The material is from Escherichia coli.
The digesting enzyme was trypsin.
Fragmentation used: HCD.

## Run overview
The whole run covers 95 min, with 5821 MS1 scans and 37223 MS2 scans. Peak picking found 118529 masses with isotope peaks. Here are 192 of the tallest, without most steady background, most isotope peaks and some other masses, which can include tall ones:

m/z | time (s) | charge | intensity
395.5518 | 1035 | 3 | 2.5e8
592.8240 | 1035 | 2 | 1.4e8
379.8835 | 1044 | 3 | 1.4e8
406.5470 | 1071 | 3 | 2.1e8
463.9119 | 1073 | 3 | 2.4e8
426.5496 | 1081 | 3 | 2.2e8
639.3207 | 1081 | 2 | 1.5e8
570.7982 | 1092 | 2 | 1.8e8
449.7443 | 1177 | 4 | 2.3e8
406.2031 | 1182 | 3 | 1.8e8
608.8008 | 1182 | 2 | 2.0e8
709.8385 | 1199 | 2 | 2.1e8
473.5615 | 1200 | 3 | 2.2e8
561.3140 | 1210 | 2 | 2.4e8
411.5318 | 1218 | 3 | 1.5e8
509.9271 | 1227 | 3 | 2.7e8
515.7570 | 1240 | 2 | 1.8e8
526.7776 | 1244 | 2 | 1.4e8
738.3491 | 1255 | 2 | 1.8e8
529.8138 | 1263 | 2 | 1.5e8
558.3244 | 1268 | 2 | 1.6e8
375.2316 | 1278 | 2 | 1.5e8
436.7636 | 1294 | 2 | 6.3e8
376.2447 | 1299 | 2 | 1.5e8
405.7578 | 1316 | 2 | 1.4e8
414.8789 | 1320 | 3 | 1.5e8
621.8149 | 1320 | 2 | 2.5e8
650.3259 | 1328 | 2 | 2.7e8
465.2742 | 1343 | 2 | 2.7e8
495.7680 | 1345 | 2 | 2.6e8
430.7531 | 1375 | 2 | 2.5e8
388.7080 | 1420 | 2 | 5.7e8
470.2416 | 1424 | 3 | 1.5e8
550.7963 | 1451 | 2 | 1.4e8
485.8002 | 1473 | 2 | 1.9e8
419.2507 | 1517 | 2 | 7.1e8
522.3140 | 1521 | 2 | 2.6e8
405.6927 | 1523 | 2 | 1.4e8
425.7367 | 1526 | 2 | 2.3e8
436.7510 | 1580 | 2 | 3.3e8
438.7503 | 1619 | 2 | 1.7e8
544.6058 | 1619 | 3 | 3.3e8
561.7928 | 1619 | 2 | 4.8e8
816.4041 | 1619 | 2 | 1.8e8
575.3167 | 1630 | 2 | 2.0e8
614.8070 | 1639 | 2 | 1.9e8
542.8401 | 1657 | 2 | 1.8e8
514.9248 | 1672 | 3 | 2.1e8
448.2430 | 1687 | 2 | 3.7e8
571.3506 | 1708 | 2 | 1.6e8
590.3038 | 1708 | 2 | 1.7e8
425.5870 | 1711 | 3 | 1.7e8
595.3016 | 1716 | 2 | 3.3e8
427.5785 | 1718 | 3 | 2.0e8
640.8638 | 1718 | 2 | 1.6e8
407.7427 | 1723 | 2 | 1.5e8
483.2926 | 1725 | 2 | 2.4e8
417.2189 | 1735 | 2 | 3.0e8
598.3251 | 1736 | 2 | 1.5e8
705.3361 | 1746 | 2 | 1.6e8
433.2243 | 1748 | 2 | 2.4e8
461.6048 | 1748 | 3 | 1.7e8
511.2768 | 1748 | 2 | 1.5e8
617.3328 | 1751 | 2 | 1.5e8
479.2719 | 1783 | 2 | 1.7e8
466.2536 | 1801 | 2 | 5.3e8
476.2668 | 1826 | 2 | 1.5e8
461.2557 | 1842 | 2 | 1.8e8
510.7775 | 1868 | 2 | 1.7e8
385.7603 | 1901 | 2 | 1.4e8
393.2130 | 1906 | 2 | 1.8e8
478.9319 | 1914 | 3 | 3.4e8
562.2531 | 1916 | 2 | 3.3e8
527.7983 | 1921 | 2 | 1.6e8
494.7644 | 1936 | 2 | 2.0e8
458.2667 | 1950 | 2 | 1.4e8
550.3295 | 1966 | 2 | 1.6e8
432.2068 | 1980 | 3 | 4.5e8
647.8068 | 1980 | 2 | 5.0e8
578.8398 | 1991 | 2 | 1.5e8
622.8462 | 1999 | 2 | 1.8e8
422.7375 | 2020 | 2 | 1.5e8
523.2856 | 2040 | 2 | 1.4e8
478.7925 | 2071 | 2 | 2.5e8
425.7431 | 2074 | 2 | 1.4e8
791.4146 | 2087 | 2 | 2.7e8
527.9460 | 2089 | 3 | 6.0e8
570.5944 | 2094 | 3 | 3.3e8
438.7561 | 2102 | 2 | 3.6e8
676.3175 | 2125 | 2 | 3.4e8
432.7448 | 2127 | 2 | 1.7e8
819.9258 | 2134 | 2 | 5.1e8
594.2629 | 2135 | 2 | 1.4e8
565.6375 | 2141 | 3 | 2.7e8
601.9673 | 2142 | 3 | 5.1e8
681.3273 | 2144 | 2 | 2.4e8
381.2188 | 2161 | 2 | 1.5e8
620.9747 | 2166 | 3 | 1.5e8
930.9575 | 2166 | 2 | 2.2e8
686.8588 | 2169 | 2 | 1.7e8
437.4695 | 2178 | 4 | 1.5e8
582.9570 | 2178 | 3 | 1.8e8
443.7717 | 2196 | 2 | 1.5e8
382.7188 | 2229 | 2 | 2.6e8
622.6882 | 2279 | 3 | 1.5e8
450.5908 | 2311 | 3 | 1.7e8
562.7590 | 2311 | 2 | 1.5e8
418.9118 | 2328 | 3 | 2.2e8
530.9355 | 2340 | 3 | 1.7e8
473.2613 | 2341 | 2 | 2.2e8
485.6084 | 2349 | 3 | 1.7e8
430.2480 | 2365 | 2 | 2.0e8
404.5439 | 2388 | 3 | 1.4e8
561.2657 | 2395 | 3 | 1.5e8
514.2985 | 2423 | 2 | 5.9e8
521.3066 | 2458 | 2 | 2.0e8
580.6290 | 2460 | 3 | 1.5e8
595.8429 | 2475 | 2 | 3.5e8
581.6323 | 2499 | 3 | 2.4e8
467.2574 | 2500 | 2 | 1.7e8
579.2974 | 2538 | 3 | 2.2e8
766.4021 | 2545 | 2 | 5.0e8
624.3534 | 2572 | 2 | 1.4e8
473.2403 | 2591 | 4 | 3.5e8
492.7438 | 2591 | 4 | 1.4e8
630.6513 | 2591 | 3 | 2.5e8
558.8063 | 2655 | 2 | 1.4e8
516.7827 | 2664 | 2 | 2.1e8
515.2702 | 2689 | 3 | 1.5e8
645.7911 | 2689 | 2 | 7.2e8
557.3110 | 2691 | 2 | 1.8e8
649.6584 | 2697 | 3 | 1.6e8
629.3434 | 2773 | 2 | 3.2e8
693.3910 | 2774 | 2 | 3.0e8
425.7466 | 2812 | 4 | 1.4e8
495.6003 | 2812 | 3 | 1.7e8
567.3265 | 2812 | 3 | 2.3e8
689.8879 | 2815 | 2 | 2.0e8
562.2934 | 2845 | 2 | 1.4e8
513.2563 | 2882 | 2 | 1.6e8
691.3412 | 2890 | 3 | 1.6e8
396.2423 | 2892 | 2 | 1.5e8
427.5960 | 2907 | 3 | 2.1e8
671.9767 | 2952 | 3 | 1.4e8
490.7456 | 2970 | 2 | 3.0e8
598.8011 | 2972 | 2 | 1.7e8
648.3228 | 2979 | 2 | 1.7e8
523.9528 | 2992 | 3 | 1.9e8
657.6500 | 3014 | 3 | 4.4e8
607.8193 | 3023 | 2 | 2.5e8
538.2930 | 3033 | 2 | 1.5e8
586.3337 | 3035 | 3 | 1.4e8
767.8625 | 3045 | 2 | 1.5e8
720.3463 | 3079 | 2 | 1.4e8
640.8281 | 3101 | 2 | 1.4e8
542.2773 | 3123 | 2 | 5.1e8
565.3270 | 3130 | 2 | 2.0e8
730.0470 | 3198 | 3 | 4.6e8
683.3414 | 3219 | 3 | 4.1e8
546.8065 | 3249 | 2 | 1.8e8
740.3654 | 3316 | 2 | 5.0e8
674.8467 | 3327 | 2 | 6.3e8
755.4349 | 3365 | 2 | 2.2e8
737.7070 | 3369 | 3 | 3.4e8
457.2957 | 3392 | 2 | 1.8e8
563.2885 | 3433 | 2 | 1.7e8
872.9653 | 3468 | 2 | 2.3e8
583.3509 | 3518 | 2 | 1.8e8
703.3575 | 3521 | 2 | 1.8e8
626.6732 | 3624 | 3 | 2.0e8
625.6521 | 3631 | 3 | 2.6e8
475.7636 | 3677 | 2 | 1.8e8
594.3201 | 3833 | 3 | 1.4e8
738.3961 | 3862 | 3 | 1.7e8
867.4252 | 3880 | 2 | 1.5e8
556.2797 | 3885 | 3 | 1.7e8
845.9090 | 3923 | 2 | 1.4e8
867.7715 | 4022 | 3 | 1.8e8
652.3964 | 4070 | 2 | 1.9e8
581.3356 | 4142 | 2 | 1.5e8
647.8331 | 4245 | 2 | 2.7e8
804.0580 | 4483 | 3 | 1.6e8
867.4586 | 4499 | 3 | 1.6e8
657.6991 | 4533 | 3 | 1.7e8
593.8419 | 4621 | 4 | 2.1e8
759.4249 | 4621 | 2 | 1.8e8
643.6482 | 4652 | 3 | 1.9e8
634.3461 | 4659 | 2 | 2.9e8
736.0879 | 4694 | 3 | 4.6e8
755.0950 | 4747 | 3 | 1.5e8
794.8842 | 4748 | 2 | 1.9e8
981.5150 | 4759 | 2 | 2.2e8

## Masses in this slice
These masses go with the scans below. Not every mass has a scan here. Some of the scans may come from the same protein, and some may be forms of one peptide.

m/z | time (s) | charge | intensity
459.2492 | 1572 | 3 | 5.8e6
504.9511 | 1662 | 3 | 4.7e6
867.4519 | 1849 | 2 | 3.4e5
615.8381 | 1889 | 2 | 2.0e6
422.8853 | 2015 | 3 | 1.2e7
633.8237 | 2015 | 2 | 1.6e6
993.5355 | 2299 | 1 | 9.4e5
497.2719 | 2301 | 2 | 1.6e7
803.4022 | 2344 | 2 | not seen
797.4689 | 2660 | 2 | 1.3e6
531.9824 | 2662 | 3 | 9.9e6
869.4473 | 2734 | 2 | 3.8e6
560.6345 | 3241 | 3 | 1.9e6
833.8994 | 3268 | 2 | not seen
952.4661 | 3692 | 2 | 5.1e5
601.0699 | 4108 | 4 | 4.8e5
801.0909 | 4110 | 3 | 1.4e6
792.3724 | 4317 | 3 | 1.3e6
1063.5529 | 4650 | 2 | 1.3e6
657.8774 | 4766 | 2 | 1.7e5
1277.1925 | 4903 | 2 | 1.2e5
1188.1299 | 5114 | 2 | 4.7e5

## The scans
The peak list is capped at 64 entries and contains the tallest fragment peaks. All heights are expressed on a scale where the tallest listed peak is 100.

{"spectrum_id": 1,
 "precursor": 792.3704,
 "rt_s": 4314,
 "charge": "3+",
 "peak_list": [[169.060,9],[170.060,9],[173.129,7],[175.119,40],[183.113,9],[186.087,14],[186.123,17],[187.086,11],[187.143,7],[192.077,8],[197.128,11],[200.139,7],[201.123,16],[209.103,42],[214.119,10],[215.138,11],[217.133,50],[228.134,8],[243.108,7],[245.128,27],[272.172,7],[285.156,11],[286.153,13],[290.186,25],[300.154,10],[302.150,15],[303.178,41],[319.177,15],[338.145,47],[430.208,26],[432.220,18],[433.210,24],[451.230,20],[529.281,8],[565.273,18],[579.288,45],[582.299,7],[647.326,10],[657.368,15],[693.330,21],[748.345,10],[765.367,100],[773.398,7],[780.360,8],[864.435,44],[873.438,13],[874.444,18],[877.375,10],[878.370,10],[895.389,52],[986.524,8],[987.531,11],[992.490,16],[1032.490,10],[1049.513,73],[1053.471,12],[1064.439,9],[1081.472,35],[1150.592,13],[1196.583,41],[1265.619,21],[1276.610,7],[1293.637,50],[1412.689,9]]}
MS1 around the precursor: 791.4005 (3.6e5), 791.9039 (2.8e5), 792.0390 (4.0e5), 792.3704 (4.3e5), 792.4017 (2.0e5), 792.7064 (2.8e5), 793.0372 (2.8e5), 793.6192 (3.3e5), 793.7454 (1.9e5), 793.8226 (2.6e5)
Candidate: AHELNQSDWPFGQVWFEQR selected as M+1 (prob. 99%)
Peak assignments: 175.119 is y1; 186.087 is internal GQ; 200.139 is internal LN-CO; 209.103 is b2; 217.133 is internal PF-CO; 228.134 is internal LN; 243.108 is internal NQ; 245.128 is internal PF; 285.156 is internal GQV; 286.153 is y2-NH3; 302.150 is internal PFG; 303.178 is y2; 338.145 is b3; 430.208 is internal PFGQ; 432.220 is y3; 451.230 is b4; 529.281 is internal PFGQV; 565.273 is b5; 579.288 is y4; 647.326 is y10²⁺; 693.330 is b6; 748.345 is y5-NH3; 765.367 is y5; 780.360 is b7; 864.435 is y6; 877.375 is b8-H2O; 878.370 is b8-NH3; 895.389 is b8; 992.490 is y7; 1032.490 is y8-NH3; 1049.513 is y8; 1053.471 is a9; 1064.439 is b9-NH3; 1081.472 is b9; 1196.583 is y9; 1276.610 is y10-NH3; 1293.637 is y10

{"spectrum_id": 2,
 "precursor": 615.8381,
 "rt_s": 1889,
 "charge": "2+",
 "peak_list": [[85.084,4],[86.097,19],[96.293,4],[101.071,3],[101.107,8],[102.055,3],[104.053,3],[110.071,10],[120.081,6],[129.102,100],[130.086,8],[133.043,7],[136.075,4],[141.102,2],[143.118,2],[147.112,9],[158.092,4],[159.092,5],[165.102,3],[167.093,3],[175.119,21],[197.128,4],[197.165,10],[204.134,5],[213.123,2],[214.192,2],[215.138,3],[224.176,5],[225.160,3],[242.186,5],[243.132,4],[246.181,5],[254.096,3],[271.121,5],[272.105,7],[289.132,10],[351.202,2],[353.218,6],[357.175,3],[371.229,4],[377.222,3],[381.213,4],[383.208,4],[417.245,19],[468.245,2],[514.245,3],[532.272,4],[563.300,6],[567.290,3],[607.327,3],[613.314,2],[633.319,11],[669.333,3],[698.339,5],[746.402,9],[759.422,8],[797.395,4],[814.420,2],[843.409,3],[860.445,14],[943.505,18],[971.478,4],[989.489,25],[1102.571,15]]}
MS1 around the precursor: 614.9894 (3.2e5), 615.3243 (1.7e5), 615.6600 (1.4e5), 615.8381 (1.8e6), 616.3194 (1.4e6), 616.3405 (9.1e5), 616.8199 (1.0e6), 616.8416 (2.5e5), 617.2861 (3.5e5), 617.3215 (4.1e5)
Candidate: KLENLTDIER (prob. 99%)
Peak assignments: 86.097 is imm(L/I); 101.107 is a1; 102.055 is imm(E); 158.092 is y1-NH3; 175.119 is y1; 214.192 is a2; 224.176 is b2-H2O; 225.160 is b2-NH3; 242.186 is b2; 353.218 is b3-H2O; 357.175 is internal LEN; 371.229 is b3; 417.245 is y3; 468.245 is b4-NH3; 532.272 is y4; 607.327 is precursor-NH3²⁺; 633.319 is y5; 746.402 is y6; 797.395 is b7-NH3; 860.445 is y7; 971.478 is y8-H2O; 989.489 is y8; 1102.571 is y9

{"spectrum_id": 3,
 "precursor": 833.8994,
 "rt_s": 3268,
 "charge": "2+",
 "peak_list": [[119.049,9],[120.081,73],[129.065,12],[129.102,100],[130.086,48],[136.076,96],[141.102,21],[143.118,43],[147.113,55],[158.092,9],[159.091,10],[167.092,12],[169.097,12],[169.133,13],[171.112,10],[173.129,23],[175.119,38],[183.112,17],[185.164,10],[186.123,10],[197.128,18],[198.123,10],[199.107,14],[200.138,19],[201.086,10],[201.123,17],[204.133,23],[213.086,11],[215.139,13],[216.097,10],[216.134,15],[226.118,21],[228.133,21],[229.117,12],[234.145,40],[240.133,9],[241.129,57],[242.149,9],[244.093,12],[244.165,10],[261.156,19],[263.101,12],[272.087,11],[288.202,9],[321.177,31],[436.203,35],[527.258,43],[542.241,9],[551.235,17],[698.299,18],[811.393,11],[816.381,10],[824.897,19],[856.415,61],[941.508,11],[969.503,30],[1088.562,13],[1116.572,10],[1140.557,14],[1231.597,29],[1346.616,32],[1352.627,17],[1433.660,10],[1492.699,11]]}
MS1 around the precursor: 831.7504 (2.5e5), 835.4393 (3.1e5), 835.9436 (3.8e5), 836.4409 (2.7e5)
Candidate: (+57.02)-TRPDLSEIFDDSSK (prob. 60%); or other (prob. 40%)
Peak assignments: 120.081 is imm(F); 129.102 is y1-H2O; 130.086 is y1-NH3; 147.113 is y1; 173.129 is internal LS-CO; 183.112 is internal LS-H2O; 201.123 is internal LS; 213.086 is internal PD; 216.134 is y2-H2O; 229.117 is internal DL; 234.145 is y2; 263.101 is internal FD; 321.177 is y3; 436.203 is y4; 527.258 is b4; 551.235 is y5; 698.299 is y6; 811.393 is y7; 824.897 is precursor-H2O²⁺; 856.415 is b7; 941.508 is a8; 969.503 is b8; 1116.572 is b9; 1140.557 is y10; 1231.597 is b10; 1346.616 is b11; 1352.627 is y12; 1433.660 is b12

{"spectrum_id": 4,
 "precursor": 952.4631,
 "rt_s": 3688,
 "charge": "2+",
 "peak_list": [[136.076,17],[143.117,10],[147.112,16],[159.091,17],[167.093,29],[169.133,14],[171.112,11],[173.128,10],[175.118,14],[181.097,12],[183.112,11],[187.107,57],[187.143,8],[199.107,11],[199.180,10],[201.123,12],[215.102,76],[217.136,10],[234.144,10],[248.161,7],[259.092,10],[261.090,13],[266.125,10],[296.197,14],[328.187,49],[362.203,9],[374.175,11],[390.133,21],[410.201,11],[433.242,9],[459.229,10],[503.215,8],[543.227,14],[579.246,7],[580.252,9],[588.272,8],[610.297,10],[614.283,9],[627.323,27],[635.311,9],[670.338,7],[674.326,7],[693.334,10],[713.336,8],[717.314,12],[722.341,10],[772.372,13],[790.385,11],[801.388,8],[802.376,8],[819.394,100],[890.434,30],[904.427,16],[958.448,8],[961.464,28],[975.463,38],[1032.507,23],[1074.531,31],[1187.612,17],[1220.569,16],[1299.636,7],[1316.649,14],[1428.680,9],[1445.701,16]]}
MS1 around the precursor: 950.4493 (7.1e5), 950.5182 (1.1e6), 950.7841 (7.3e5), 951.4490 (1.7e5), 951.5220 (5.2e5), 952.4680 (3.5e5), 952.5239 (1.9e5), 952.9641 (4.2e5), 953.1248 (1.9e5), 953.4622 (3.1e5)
Candidate: DVLMEEIVANYH(+57.02)ANTK (prob. 90%)
Peak assignments: 136.076 is imm(Y); 143.117 is internal VA-CO; 147.112 is y1; 171.112 is internal VA; 187.107 is a2; 215.102 is b2; 248.161 is y2; 259.092 is internal EE; 261.090 is internal ME; 266.125 is internal H(+57.02)A; 328.187 is b3; 362.203 is y3; 374.175 is internal LME; 390.133 is internal MEE; 433.242 is y4; 459.229 is b4; 503.215 is internal LMEE; 543.227 is internal ANYH(+57.02); 588.272 is b5; 610.297 is y5-NH3; 627.323 is y5; 717.314 is b6; 772.372 is y6-H2O; 790.385 is y6; 904.427 is y7; 958.448 is y8-NH3; 975.463 is y8; 1074.531 is y9; 1187.612 is y10; 1299.636 is y11-NH3; 1316.649 is y11; 1428.680 is y12-NH3; 1445.701 is y12

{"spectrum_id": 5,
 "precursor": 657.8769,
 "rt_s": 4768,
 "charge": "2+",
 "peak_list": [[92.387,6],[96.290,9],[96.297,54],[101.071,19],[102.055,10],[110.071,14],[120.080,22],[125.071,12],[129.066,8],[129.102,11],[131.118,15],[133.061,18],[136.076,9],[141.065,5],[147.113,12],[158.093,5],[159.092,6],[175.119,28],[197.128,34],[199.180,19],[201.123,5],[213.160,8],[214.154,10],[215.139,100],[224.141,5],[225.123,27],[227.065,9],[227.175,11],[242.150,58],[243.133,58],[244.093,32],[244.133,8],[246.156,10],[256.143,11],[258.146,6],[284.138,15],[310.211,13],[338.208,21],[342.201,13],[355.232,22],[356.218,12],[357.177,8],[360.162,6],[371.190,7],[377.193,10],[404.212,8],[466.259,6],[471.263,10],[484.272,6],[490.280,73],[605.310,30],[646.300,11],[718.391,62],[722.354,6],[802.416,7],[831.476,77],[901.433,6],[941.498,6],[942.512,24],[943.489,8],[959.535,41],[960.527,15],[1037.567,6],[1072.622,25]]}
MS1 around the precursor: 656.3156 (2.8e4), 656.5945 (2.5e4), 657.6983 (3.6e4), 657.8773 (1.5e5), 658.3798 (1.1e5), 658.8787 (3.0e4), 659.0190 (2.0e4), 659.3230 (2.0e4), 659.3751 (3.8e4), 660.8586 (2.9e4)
Candidate: ELLQLLDLMAR (prob. 99%)
Peak assignments: 101.071 is imm(Q); 102.055 is a1; 158.093 is y1-NH3; 175.119 is y1; 199.180 is internal LL-CO; 214.154 is internal LQ-CO; 215.139 is a2; 225.123 is b2-H2O; 227.175 is internal LL; 242.150 is internal LQ; 243.133 is b2; 246.156 is y2; 338.208 is b3-H2O; 342.201 is internal LLD; 355.232 is internal LLQ; 356.218 is b3; 377.193 is y3; 471.263 is y8-H2O²⁺; 484.272 is b4; 490.280 is y4; 605.310 is y5; 718.391 is y6; 831.476 is y7; 942.512 is y8-NH3; 959.535 is y8; 1072.622 is y9

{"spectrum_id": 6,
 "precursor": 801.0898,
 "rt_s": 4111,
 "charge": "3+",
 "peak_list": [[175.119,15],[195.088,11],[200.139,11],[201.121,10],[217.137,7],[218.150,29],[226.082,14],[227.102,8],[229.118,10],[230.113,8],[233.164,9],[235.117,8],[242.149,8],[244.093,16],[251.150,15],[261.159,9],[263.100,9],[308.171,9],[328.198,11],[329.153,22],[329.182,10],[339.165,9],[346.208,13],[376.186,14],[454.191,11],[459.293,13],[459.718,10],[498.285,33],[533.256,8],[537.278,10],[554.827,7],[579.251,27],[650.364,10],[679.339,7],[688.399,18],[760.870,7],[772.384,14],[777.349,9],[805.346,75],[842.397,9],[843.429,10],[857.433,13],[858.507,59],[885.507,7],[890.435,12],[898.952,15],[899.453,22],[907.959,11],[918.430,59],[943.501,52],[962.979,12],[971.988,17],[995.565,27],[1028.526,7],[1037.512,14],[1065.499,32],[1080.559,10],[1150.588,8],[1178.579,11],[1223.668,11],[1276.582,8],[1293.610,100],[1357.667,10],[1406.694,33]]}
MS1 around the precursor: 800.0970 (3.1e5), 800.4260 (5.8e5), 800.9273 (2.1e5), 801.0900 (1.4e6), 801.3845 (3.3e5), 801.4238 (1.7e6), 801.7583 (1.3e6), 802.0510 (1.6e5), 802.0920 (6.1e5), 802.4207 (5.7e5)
Candidate: RGDYSPELFLDLHGLTQLQAK (prob. 99%)
Peak assignments: 195.088 is internal HG; 200.139 is y2-H2O; 201.121 is y2-NH3; 218.150 is y2; 227.102 is internal PE; 229.118 is internal LD; 230.113 is internal TQ; 233.164 is internal LF-CO; 242.149 is internal QL; 251.150 is internal LH; 261.159 is internal LF; 308.171 is internal LHG; 328.198 is y3-H2O; 329.153 is b3; 329.182 is y3-NH3; 346.208 is y3; 376.186 is internal FLD; 459.293 is y4; 459.718 is b8²⁺; 498.285 is y9²⁺; 533.256 is b9²⁺; 554.827 is y10²⁺; 579.251 is b5; 688.399 is y6; 772.384 is b13²⁺; 777.349 is a7; 805.346 is b7; 857.433 is b15²⁺; 858.507 is y8; 890.435 is a8; 898.952 is b16-H2O²⁺; 899.453 is b16-NH3²⁺; 907.959 is b16²⁺; 918.430 is b8; 962.979 is b17-H2O²⁺; 971.988 is b17²⁺; 995.565 is y9; 1028.526 is b18²⁺; 1065.499 is b9; 1150.588 is a10; 1178.579 is b10; 1223.668 is y11; 1276.582 is b11-NH3; 1293.610 is b11; 1406.694 is b12

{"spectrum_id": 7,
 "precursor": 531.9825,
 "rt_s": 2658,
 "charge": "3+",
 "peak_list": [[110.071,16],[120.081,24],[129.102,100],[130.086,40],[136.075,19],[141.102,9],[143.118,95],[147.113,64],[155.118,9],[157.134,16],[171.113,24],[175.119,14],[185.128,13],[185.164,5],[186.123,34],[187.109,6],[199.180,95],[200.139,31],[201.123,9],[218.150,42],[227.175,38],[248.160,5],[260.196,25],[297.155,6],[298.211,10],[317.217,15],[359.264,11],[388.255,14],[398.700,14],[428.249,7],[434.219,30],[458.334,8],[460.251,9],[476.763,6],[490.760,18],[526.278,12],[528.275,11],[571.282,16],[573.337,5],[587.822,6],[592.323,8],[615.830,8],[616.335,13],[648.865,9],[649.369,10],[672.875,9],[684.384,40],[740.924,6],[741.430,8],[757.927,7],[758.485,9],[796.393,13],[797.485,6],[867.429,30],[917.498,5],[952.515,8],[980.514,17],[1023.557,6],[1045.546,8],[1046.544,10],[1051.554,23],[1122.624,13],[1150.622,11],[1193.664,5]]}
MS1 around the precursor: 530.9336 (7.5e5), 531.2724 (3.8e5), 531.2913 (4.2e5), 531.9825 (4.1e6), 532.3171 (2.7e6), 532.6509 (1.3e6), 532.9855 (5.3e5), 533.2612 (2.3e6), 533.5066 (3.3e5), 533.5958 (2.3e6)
Candidate: LLAIDRDPQAIAVAK (prob. 99%)
Peak assignments: 129.102 is y1-H2O; 130.086 is y1-NH3; 147.113 is y1; 199.180 is a2; 200.139 is y2-H2O; 201.123 is y2-NH3; 218.150 is y2; 227.175 is b2; 297.155 is internal PQA; 298.211 is b3; 317.217 is y3; 388.255 is y4; 592.323 is y11²⁺; 648.865 is y12²⁺; 649.369 is y12²⁺ isotope; 684.384 is y13²⁺; 740.924 is y14²⁺; 741.430 is y14²⁺ isotope; 797.485 is y8

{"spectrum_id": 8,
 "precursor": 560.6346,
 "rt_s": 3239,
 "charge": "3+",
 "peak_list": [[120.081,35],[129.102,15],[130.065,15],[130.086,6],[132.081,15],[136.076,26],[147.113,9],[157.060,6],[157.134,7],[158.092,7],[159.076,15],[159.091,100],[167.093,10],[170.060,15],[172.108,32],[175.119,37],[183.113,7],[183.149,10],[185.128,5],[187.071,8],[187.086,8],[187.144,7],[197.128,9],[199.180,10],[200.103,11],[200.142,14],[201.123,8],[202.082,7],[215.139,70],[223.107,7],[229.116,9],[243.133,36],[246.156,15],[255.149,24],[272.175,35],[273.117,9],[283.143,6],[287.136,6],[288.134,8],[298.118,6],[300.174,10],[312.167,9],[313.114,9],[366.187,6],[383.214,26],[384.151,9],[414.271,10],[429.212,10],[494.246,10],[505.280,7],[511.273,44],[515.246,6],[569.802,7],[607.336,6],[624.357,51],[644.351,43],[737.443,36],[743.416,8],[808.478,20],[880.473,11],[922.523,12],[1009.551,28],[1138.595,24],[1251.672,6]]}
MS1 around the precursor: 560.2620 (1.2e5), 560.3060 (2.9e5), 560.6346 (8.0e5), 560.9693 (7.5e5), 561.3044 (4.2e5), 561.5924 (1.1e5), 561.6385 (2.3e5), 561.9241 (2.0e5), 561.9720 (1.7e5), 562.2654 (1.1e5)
Candidate: LEWLESNALIQHAR (prob. 99%)
Peak assignments: 157.134 is internal AL-CO; 158.092 is y1-NH3; 159.091 is imm(W); 175.119 is y1; 185.128 is internal AL; 202.082 is internal SN; 215.139 is a2; 243.133 is b2; 246.156 is y2; 273.117 is internal SNA; 366.187 is y3-NH3; 383.214 is y3; 429.212 is b3; 494.246 is y4-NH3; 505.280 is y9²⁺; 511.273 is y4; 569.802 is y10²⁺; 607.336 is y5-NH3; 624.357 is y5; 737.443 is y6; 808.478 is y7; 922.523 is y8; 1009.551 is y9; 1138.595 is y10; 1251.672 is y11

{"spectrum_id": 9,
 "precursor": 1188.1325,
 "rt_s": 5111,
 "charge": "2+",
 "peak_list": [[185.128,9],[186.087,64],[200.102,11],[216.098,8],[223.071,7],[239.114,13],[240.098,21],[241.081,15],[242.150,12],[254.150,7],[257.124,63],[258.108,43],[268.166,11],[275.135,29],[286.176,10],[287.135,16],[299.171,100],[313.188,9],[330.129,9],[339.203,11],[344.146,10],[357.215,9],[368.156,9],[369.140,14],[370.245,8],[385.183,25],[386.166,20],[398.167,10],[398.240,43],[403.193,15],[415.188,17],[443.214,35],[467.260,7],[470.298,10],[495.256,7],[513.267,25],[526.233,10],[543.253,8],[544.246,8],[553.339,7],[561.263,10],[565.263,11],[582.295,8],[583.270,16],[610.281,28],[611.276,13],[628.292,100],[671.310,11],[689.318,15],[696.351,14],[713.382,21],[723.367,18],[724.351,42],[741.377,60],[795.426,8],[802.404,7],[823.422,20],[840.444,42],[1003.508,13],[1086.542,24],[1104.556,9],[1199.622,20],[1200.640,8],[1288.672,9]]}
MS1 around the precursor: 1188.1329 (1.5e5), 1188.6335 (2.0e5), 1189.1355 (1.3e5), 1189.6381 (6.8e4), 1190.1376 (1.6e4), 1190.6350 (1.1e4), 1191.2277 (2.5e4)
Candidate: (+57.02)-GALVDDIVYTIALTAIQSAQQQ (prob. 75%); or other (prob. 25%)
Peak assignments: 185.128 is internal AL; 186.087 is b2; 200.102 is internal AQ; 216.098 is internal QS; 242.150 is internal IQ; 257.124 is y2-H2O; 258.108 is y2-NH3; 268.166 is internal TIA-H2O; 275.135 is y2; 286.176 is internal TIA; 287.135 is internal QSA; 299.171 is b3; 313.188 is internal AIQ; 330.129 is internal VDD; 344.146 is internal DDI; 357.215 is internal ALTA; 370.245 is a4; 385.183 is y3-H2O; 386.166 is y3-NH3; 398.240 is b4; 403.193 is y3; 443.214 is internal LVDD; 495.256 is b5-H2O; 513.267 is b5; 543.253 is y5-H2O; 561.263 is y5; 610.281 is b6-H2O; 628.292 is b6; 671.310 is y6-H2O; 689.318 is y6; 713.382 is a7; 723.367 is b7-H2O; 741.377 is b7; 802.404 is y7; 840.444 is b8; 1003.508 is b9; 1086.542 is b10-H2O; 1104.556 is b10; 1199.622 is b11-H2O; 1288.672 is b12

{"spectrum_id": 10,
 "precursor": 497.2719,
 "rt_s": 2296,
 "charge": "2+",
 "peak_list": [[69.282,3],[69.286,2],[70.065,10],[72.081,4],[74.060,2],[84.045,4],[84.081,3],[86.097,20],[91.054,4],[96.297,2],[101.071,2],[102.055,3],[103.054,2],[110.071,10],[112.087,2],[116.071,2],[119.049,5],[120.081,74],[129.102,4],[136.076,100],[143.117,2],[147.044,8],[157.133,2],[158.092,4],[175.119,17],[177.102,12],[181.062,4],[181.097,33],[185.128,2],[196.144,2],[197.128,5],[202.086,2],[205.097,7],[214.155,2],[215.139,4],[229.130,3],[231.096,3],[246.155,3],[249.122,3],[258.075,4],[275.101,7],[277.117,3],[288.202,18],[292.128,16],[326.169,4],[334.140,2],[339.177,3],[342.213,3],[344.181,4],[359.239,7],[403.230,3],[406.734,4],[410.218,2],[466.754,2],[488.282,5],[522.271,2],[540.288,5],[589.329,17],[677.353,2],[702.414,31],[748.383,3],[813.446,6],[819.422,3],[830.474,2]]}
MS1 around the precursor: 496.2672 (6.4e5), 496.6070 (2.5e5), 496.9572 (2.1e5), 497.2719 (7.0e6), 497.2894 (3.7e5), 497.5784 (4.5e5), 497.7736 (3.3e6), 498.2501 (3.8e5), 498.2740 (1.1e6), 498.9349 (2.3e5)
Candidate: YQLTELAR (prob. 99%)
Peak assignments: 74.060 is imm(T); 84.045 is imm(E-H2O); 86.097 is imm(L/I); 101.071 is imm(Q); 102.055 is imm(E); 112.087 is imm(R-NH3); 136.076 is imm(Y); 157.133 is internal LA-CO; 158.092 is y1-NH3; 175.119 is y1; 185.128 is internal LA; 197.128 is internal LT-H2O; 215.139 is internal LT; 229.130 is y2-NH3; 231.096 is internal TE; 246.155 is y2; 275.101 is b2-NH3; 292.128 is b2; 326.169 is internal LTE-H2O; 342.213 is y3-NH3; 344.181 is internal LTE; 359.239 is y3; 406.734 is y7-H2O²⁺; 488.282 is y4; 589.329 is y5; 702.414 is y6; 748.383 is b6; 813.446 is y7-NH3; 819.422 is b7; 830.474 is y7

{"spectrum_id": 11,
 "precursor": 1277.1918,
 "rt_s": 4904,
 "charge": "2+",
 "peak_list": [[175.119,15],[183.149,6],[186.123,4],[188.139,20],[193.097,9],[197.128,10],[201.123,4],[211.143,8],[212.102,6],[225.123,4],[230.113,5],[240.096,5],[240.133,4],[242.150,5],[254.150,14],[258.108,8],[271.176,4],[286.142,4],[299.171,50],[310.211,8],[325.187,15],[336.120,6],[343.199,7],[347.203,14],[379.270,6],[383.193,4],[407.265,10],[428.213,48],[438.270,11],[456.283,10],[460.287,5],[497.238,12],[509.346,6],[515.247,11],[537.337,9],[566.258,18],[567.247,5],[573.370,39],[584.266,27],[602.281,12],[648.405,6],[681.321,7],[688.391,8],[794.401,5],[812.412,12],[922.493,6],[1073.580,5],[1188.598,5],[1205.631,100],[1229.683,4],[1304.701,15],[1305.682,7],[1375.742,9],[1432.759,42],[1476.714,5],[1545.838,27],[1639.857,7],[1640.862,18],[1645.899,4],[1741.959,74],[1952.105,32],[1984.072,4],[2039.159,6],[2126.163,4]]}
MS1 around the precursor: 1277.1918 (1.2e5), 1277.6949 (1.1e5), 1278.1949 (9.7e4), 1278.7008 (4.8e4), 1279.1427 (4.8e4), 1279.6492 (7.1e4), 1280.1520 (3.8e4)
Candidate: (+57.02)-LQESSPLPVLGAVPWSFDLIATR (prob. 75%); or other (prob. 25%)
Peak assignments: 175.119 is y1; 183.149 is internal PL-CO; 197.128 is internal PV; 211.143 is internal PL; 230.113 is internal QE-CO; 240.096 is internal QE-H2O; 242.150 is internal LGA; 258.108 is internal QE; 271.176 is a2; 299.171 is b2; 310.211 is internal LPV; 325.187 is internal GAVP; 347.203 is y3; 407.265 is internal PLPV; 428.213 is b3; 438.270 is internal PVLGA; 460.287 is y4; 497.238 is b4-H2O; 515.247 is b4; 537.337 is internal PVLGAV; 573.370 is y5; 584.266 is b5-H2O; 602.281 is b5; 681.321 is b6-H2O; 688.391 is y6; 794.401 is b7-H2O; 812.412 is b7; 922.493 is y8; 1188.598 is y10-NH3; 1205.631 is y10; 1304.701 is y11; 1375.742 is y12; 1432.759 is y13; 1545.838 is y14; 1741.959 is y16; 1952.105 is y18; 2126.163 is y20

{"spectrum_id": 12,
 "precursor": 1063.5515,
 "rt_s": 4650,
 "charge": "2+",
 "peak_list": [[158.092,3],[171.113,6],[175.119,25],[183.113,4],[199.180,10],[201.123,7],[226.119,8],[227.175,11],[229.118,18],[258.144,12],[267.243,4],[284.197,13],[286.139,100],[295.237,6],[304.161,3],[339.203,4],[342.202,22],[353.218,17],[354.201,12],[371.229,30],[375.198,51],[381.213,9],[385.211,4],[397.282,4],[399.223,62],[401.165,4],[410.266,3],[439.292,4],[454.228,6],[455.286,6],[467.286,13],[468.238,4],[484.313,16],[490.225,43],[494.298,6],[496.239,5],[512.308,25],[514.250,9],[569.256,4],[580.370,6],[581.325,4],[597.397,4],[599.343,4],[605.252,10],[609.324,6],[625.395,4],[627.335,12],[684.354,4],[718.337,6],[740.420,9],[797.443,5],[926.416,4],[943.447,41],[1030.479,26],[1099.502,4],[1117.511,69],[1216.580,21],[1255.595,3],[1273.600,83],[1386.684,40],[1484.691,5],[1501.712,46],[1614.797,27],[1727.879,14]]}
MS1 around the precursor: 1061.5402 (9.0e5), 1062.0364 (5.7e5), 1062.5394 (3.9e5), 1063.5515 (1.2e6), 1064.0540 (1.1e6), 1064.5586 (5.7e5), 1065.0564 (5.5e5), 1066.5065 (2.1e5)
Candidate: IDGILLDLGVSSPQLDDAER (prob. 99%)
Peak assignments: 158.092 is y1-NH3; 171.113 is internal GI; 175.119 is y1; 199.180 is internal IL-CO; 201.123 is a2; 226.119 is internal PQ; 227.175 is internal IL; 229.118 is b2; 258.144 is a3; 284.197 is internal GIL; 286.139 is b3; 304.161 is y2; 339.203 is internal PQL; 342.202 is internal LLD; 371.229 is a4; 375.198 is y3; 381.213 is b4-H2O; 385.211 is internal DLGV; 397.282 is internal GILL; 399.223 is b4; 454.228 is internal PQLD; 455.286 is internal ILLD; 484.313 is a5; 490.225 is y4; 494.298 is b5-H2O; 512.308 is b5; 569.256 is internal PQLDD; 597.397 is a6; 605.252 is y5; 625.395 is b6; 718.337 is y6; 740.420 is b7; 926.416 is y8-NH3; 943.447 is y8; 1030.479 is y9; 1099.502 is y10-H2O; 1117.511 is y10; 1216.580 is y11; 1255.595 is y12-H2O; 1273.600 is y12; 1386.684 is y13; 1484.691 is y14-NH3; 1501.712 is y14; 1614.797 is y15; 1727.879 is y16

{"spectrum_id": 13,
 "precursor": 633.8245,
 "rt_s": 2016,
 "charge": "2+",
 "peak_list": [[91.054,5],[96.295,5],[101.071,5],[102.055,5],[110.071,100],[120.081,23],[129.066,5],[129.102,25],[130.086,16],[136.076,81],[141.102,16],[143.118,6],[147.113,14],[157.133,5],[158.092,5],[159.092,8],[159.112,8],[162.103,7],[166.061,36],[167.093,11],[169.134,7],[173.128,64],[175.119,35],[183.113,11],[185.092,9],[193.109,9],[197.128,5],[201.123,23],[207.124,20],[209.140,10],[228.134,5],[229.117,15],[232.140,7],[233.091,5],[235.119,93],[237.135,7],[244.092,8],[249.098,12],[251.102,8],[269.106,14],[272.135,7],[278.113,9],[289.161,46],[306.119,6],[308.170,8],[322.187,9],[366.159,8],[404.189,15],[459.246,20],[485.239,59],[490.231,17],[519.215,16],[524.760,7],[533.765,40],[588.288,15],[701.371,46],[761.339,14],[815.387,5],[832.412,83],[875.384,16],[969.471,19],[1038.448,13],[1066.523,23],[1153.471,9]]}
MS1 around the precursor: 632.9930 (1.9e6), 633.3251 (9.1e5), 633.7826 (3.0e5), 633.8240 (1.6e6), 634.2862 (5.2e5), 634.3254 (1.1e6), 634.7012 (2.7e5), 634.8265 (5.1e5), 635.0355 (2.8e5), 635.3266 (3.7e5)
Candidate: SIPHMLEHFR (prob. 99%)
Peak assignments: 102.055 is imm(E); 110.071 is imm(H); 120.081 is imm(F); 158.092 is y1-NH3; 173.128 is a2; 175.119 is y1; 183.113 is b2-H2O; 201.123 is b2; 207.124 is internal PH-CO; 235.119 is internal PH; 269.106 is internal HM; 322.187 is y2; 366.159 is internal PHM; 459.246 is y3; 485.239 is y7²⁺; 524.760 is y8-H2O²⁺; 533.765 is y8²⁺; 588.288 is y4; 701.371 is y5; 815.387 is y6-NH3; 832.412 is y6; 969.471 is y7; 1066.523 is y8
Likely interfering peptide: IDYNEIDDNR, 2+, precursor 633.78. Ions: 229.117 is b2; 289.161 is y2; 404.189 is y3; 519.215 is y4; 761.339 is y6; 875.384 is y7; 1038.448 is y8; 1153.471 is y9

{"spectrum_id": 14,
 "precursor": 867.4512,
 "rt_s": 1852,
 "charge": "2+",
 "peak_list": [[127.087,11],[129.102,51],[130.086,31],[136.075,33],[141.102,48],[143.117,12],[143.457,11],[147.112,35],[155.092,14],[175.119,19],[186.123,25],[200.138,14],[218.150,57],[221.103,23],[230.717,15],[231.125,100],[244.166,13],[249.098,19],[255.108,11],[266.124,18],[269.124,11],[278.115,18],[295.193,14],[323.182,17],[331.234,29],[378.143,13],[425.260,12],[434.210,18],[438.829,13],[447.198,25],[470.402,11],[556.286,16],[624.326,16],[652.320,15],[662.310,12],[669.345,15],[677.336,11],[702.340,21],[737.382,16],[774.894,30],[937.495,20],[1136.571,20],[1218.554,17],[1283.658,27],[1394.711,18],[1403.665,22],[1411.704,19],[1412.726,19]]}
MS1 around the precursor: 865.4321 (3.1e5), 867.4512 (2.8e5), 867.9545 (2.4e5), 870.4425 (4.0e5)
Candidate: (+57.02)-KHQFAQSLNYEIAK (prob. 70%); or K(+57.02)HQFAQSLNYEIAK (prob. 5%); or other (prob. 25%)
Same sequence; the site is what is uncertain.
Peak assignments for the first candidate: 129.102 is y1-H2O; 130.086 is y1-NH3; 136.075 is imm(Y); 147.112 is y1; 186.123 is b1; 200.138 is y2-H2O; 218.150 is y2; 266.124 is internal HQ; 278.115 is internal NY; 323.182 is b2; 331.234 is y3; 434.210 is b3-NH3; 556.286 is b9²⁺; 652.320 is b5-NH3; 669.345 is b5; 702.340 is b11²⁺; 737.382 is y6; 774.894 is y13²⁺; 937.495 is y8; 1283.658 is y11; 1403.665 is b11

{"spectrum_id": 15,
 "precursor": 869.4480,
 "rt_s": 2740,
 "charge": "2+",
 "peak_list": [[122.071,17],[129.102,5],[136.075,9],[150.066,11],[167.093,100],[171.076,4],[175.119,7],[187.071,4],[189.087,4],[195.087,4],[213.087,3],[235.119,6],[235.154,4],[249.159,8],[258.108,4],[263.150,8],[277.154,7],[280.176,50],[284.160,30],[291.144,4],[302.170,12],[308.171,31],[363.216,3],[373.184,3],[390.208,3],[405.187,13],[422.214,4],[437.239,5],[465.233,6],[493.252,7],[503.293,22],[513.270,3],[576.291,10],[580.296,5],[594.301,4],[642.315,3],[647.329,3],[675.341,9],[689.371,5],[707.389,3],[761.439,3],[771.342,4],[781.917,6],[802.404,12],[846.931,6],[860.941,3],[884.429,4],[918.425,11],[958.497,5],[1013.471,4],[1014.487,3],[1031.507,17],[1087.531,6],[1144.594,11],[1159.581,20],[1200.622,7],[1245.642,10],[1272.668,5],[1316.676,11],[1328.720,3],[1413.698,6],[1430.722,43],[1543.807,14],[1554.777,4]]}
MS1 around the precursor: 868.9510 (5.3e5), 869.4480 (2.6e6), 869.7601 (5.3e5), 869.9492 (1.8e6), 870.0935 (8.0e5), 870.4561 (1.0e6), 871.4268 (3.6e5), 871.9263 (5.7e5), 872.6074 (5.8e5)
Candidate: H(+57.02)LNATIINEGDINTR (prob. 65%); or (+57.02)-HLNATIINEGDINTR (prob. 25%)
Same sequence; the site is what is uncertain.
Peak assignments for the first candidate: 167.093 is a1; 175.119 is y1; 187.071 is internal EG; 280.176 is a2; 308.171 is b2; 373.184 is y3-NH3; 390.208 is y3; 405.187 is b3-NH3; 422.214 is b3; 493.252 is b4; 503.293 is y4; 576.291 is b5-H2O; 594.301 is b5; 675.341 is y6; 689.371 is b6-H2O; 707.389 is b6; 860.941 is precursor-NH3²⁺; 918.425 is y8; 1014.487 is y9-NH3; 1031.507 is y9; 1144.594 is y10; 1245.642 is y11; 1316.676 is y12; 1413.698 is y13-NH3; 1430.722 is y13; 1543.807 is y14

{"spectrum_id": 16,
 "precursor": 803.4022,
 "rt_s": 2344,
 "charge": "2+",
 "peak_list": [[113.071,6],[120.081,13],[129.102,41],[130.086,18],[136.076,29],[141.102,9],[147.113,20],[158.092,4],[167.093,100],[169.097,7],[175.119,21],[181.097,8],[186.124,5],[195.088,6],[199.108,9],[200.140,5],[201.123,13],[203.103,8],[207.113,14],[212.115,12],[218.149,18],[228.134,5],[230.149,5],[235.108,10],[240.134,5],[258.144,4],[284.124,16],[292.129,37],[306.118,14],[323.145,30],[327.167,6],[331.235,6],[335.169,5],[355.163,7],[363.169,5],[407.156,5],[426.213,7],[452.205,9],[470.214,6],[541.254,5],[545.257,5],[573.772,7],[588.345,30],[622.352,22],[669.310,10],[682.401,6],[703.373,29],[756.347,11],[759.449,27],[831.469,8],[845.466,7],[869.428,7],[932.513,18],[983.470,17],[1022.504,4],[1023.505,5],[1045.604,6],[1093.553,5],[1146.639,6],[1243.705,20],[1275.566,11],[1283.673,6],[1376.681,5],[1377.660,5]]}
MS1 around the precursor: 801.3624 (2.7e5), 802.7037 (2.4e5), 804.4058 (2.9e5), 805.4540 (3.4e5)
Candidate: H(+57.02)QFAQSLNYEIAK (prob. 55%); or (+57.02)-HQFAQSLNYEIAK (prob. 35%)
Same sequence; the site is what is uncertain.
Peak assignments for the first candidate: 120.081 is imm(F); 129.102 is y1-H2O; 130.086 is y1-NH3; 136.076 is imm(Y); 147.113 is y1; 167.093 is a1; 200.140 is y2-H2O; 201.123 is y2-NH3; 218.149 is y2; 228.134 is internal LN; 306.118 is b2-NH3; 323.145 is b2; 331.235 is y3; 407.156 is internal NYE; 426.213 is b7-H2O²⁺; 452.205 is b3-H2O; 470.214 is b3; 541.254 is b4; 573.772 is b9²⁺; 669.310 is b5; 756.347 is b6; 869.428 is b7; 983.470 is b8; 1275.566 is b10; 1283.673 is y11

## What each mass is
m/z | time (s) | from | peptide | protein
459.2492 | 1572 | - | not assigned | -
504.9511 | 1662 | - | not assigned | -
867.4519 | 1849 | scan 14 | (+57.02)-KHQFAQSLNYEIAK (uncertain) | pta, if the peptide is right
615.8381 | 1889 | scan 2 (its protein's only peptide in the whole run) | KLENLTDIER | qseG (rests on one peptide)
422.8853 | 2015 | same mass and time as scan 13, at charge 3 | SIPHMLEHFR | pta
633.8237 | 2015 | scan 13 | SIPHMLEHFR | pta
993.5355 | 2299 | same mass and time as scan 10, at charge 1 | YQLTELAR | pta
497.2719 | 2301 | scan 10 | YQLTELAR | pta
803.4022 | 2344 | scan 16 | H(+57.02)QFAQSLNYEIAK (site uncertain) | pta
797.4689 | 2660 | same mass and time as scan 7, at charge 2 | LLAIDRDPQAIAVAK | rsmH
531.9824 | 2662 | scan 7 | LLAIDRDPQAIAVAK | rsmH
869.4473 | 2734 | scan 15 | H(+57.02)LNATIINEGDINTR (site uncertain) | pta
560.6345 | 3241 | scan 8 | LEWLESNALIQHAR | DEAD/DEAH box helicase (Q8XC75)
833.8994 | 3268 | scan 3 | (+57.02)-TRPDLSEIFDDSSK (uncertain) | pta, if the peptide is right
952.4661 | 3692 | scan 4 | DVLMEEIVANYH(+57.02)ANTK | pta
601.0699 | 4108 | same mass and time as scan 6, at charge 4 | RGDYSPELFLDLHGLTQLQAK | smrB
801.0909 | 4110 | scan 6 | RGDYSPELFLDLHGLTQLQAK | smrB
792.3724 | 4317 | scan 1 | AHELNQSDWPFGQVWFEQR selected as M+1 | DEAD/DEAH box helicase (Q8XC75)
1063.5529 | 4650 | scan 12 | IDGILLDLGVSSPQLDDAER | rsmH
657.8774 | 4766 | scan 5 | ELLQLLDLMAR | DEAD/DEAH box helicase (Q8XC75)
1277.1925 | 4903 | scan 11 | (+57.02)-LQESSPLPVLGAVPWSFDLIATR (uncertain) | pta, if the peptide is right
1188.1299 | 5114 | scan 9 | (+57.02)-GALVDDIVYTIALTAIQSAQQQ (uncertain) | pta, if the peptide is right

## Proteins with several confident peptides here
- Scans 1, 5 and 8: 3 peptides of DEAD/DEAH box helicase (ECs_5260, Q8XC75). These scans cover residues 401-411, 446-464 and 1038-1051 of its 2104 residues.
- Scans 4, 10, 13, 15 and 16: 5 peptides of Phosphate acetyltransferase (pta, P0A9M8). These scans cover residues 85-100, 116-128, 238-252, 263-272 and 394-401 of its 714 residues. Scans 3, 9, 11 and 14 may belong here too.
- Scans 7 and 12: 2 peptides of Ribosomal RNA small subunit methyltransferase H (rsmH, P60391). These scans cover residues 51-65 and 95-114 of its 313 residues.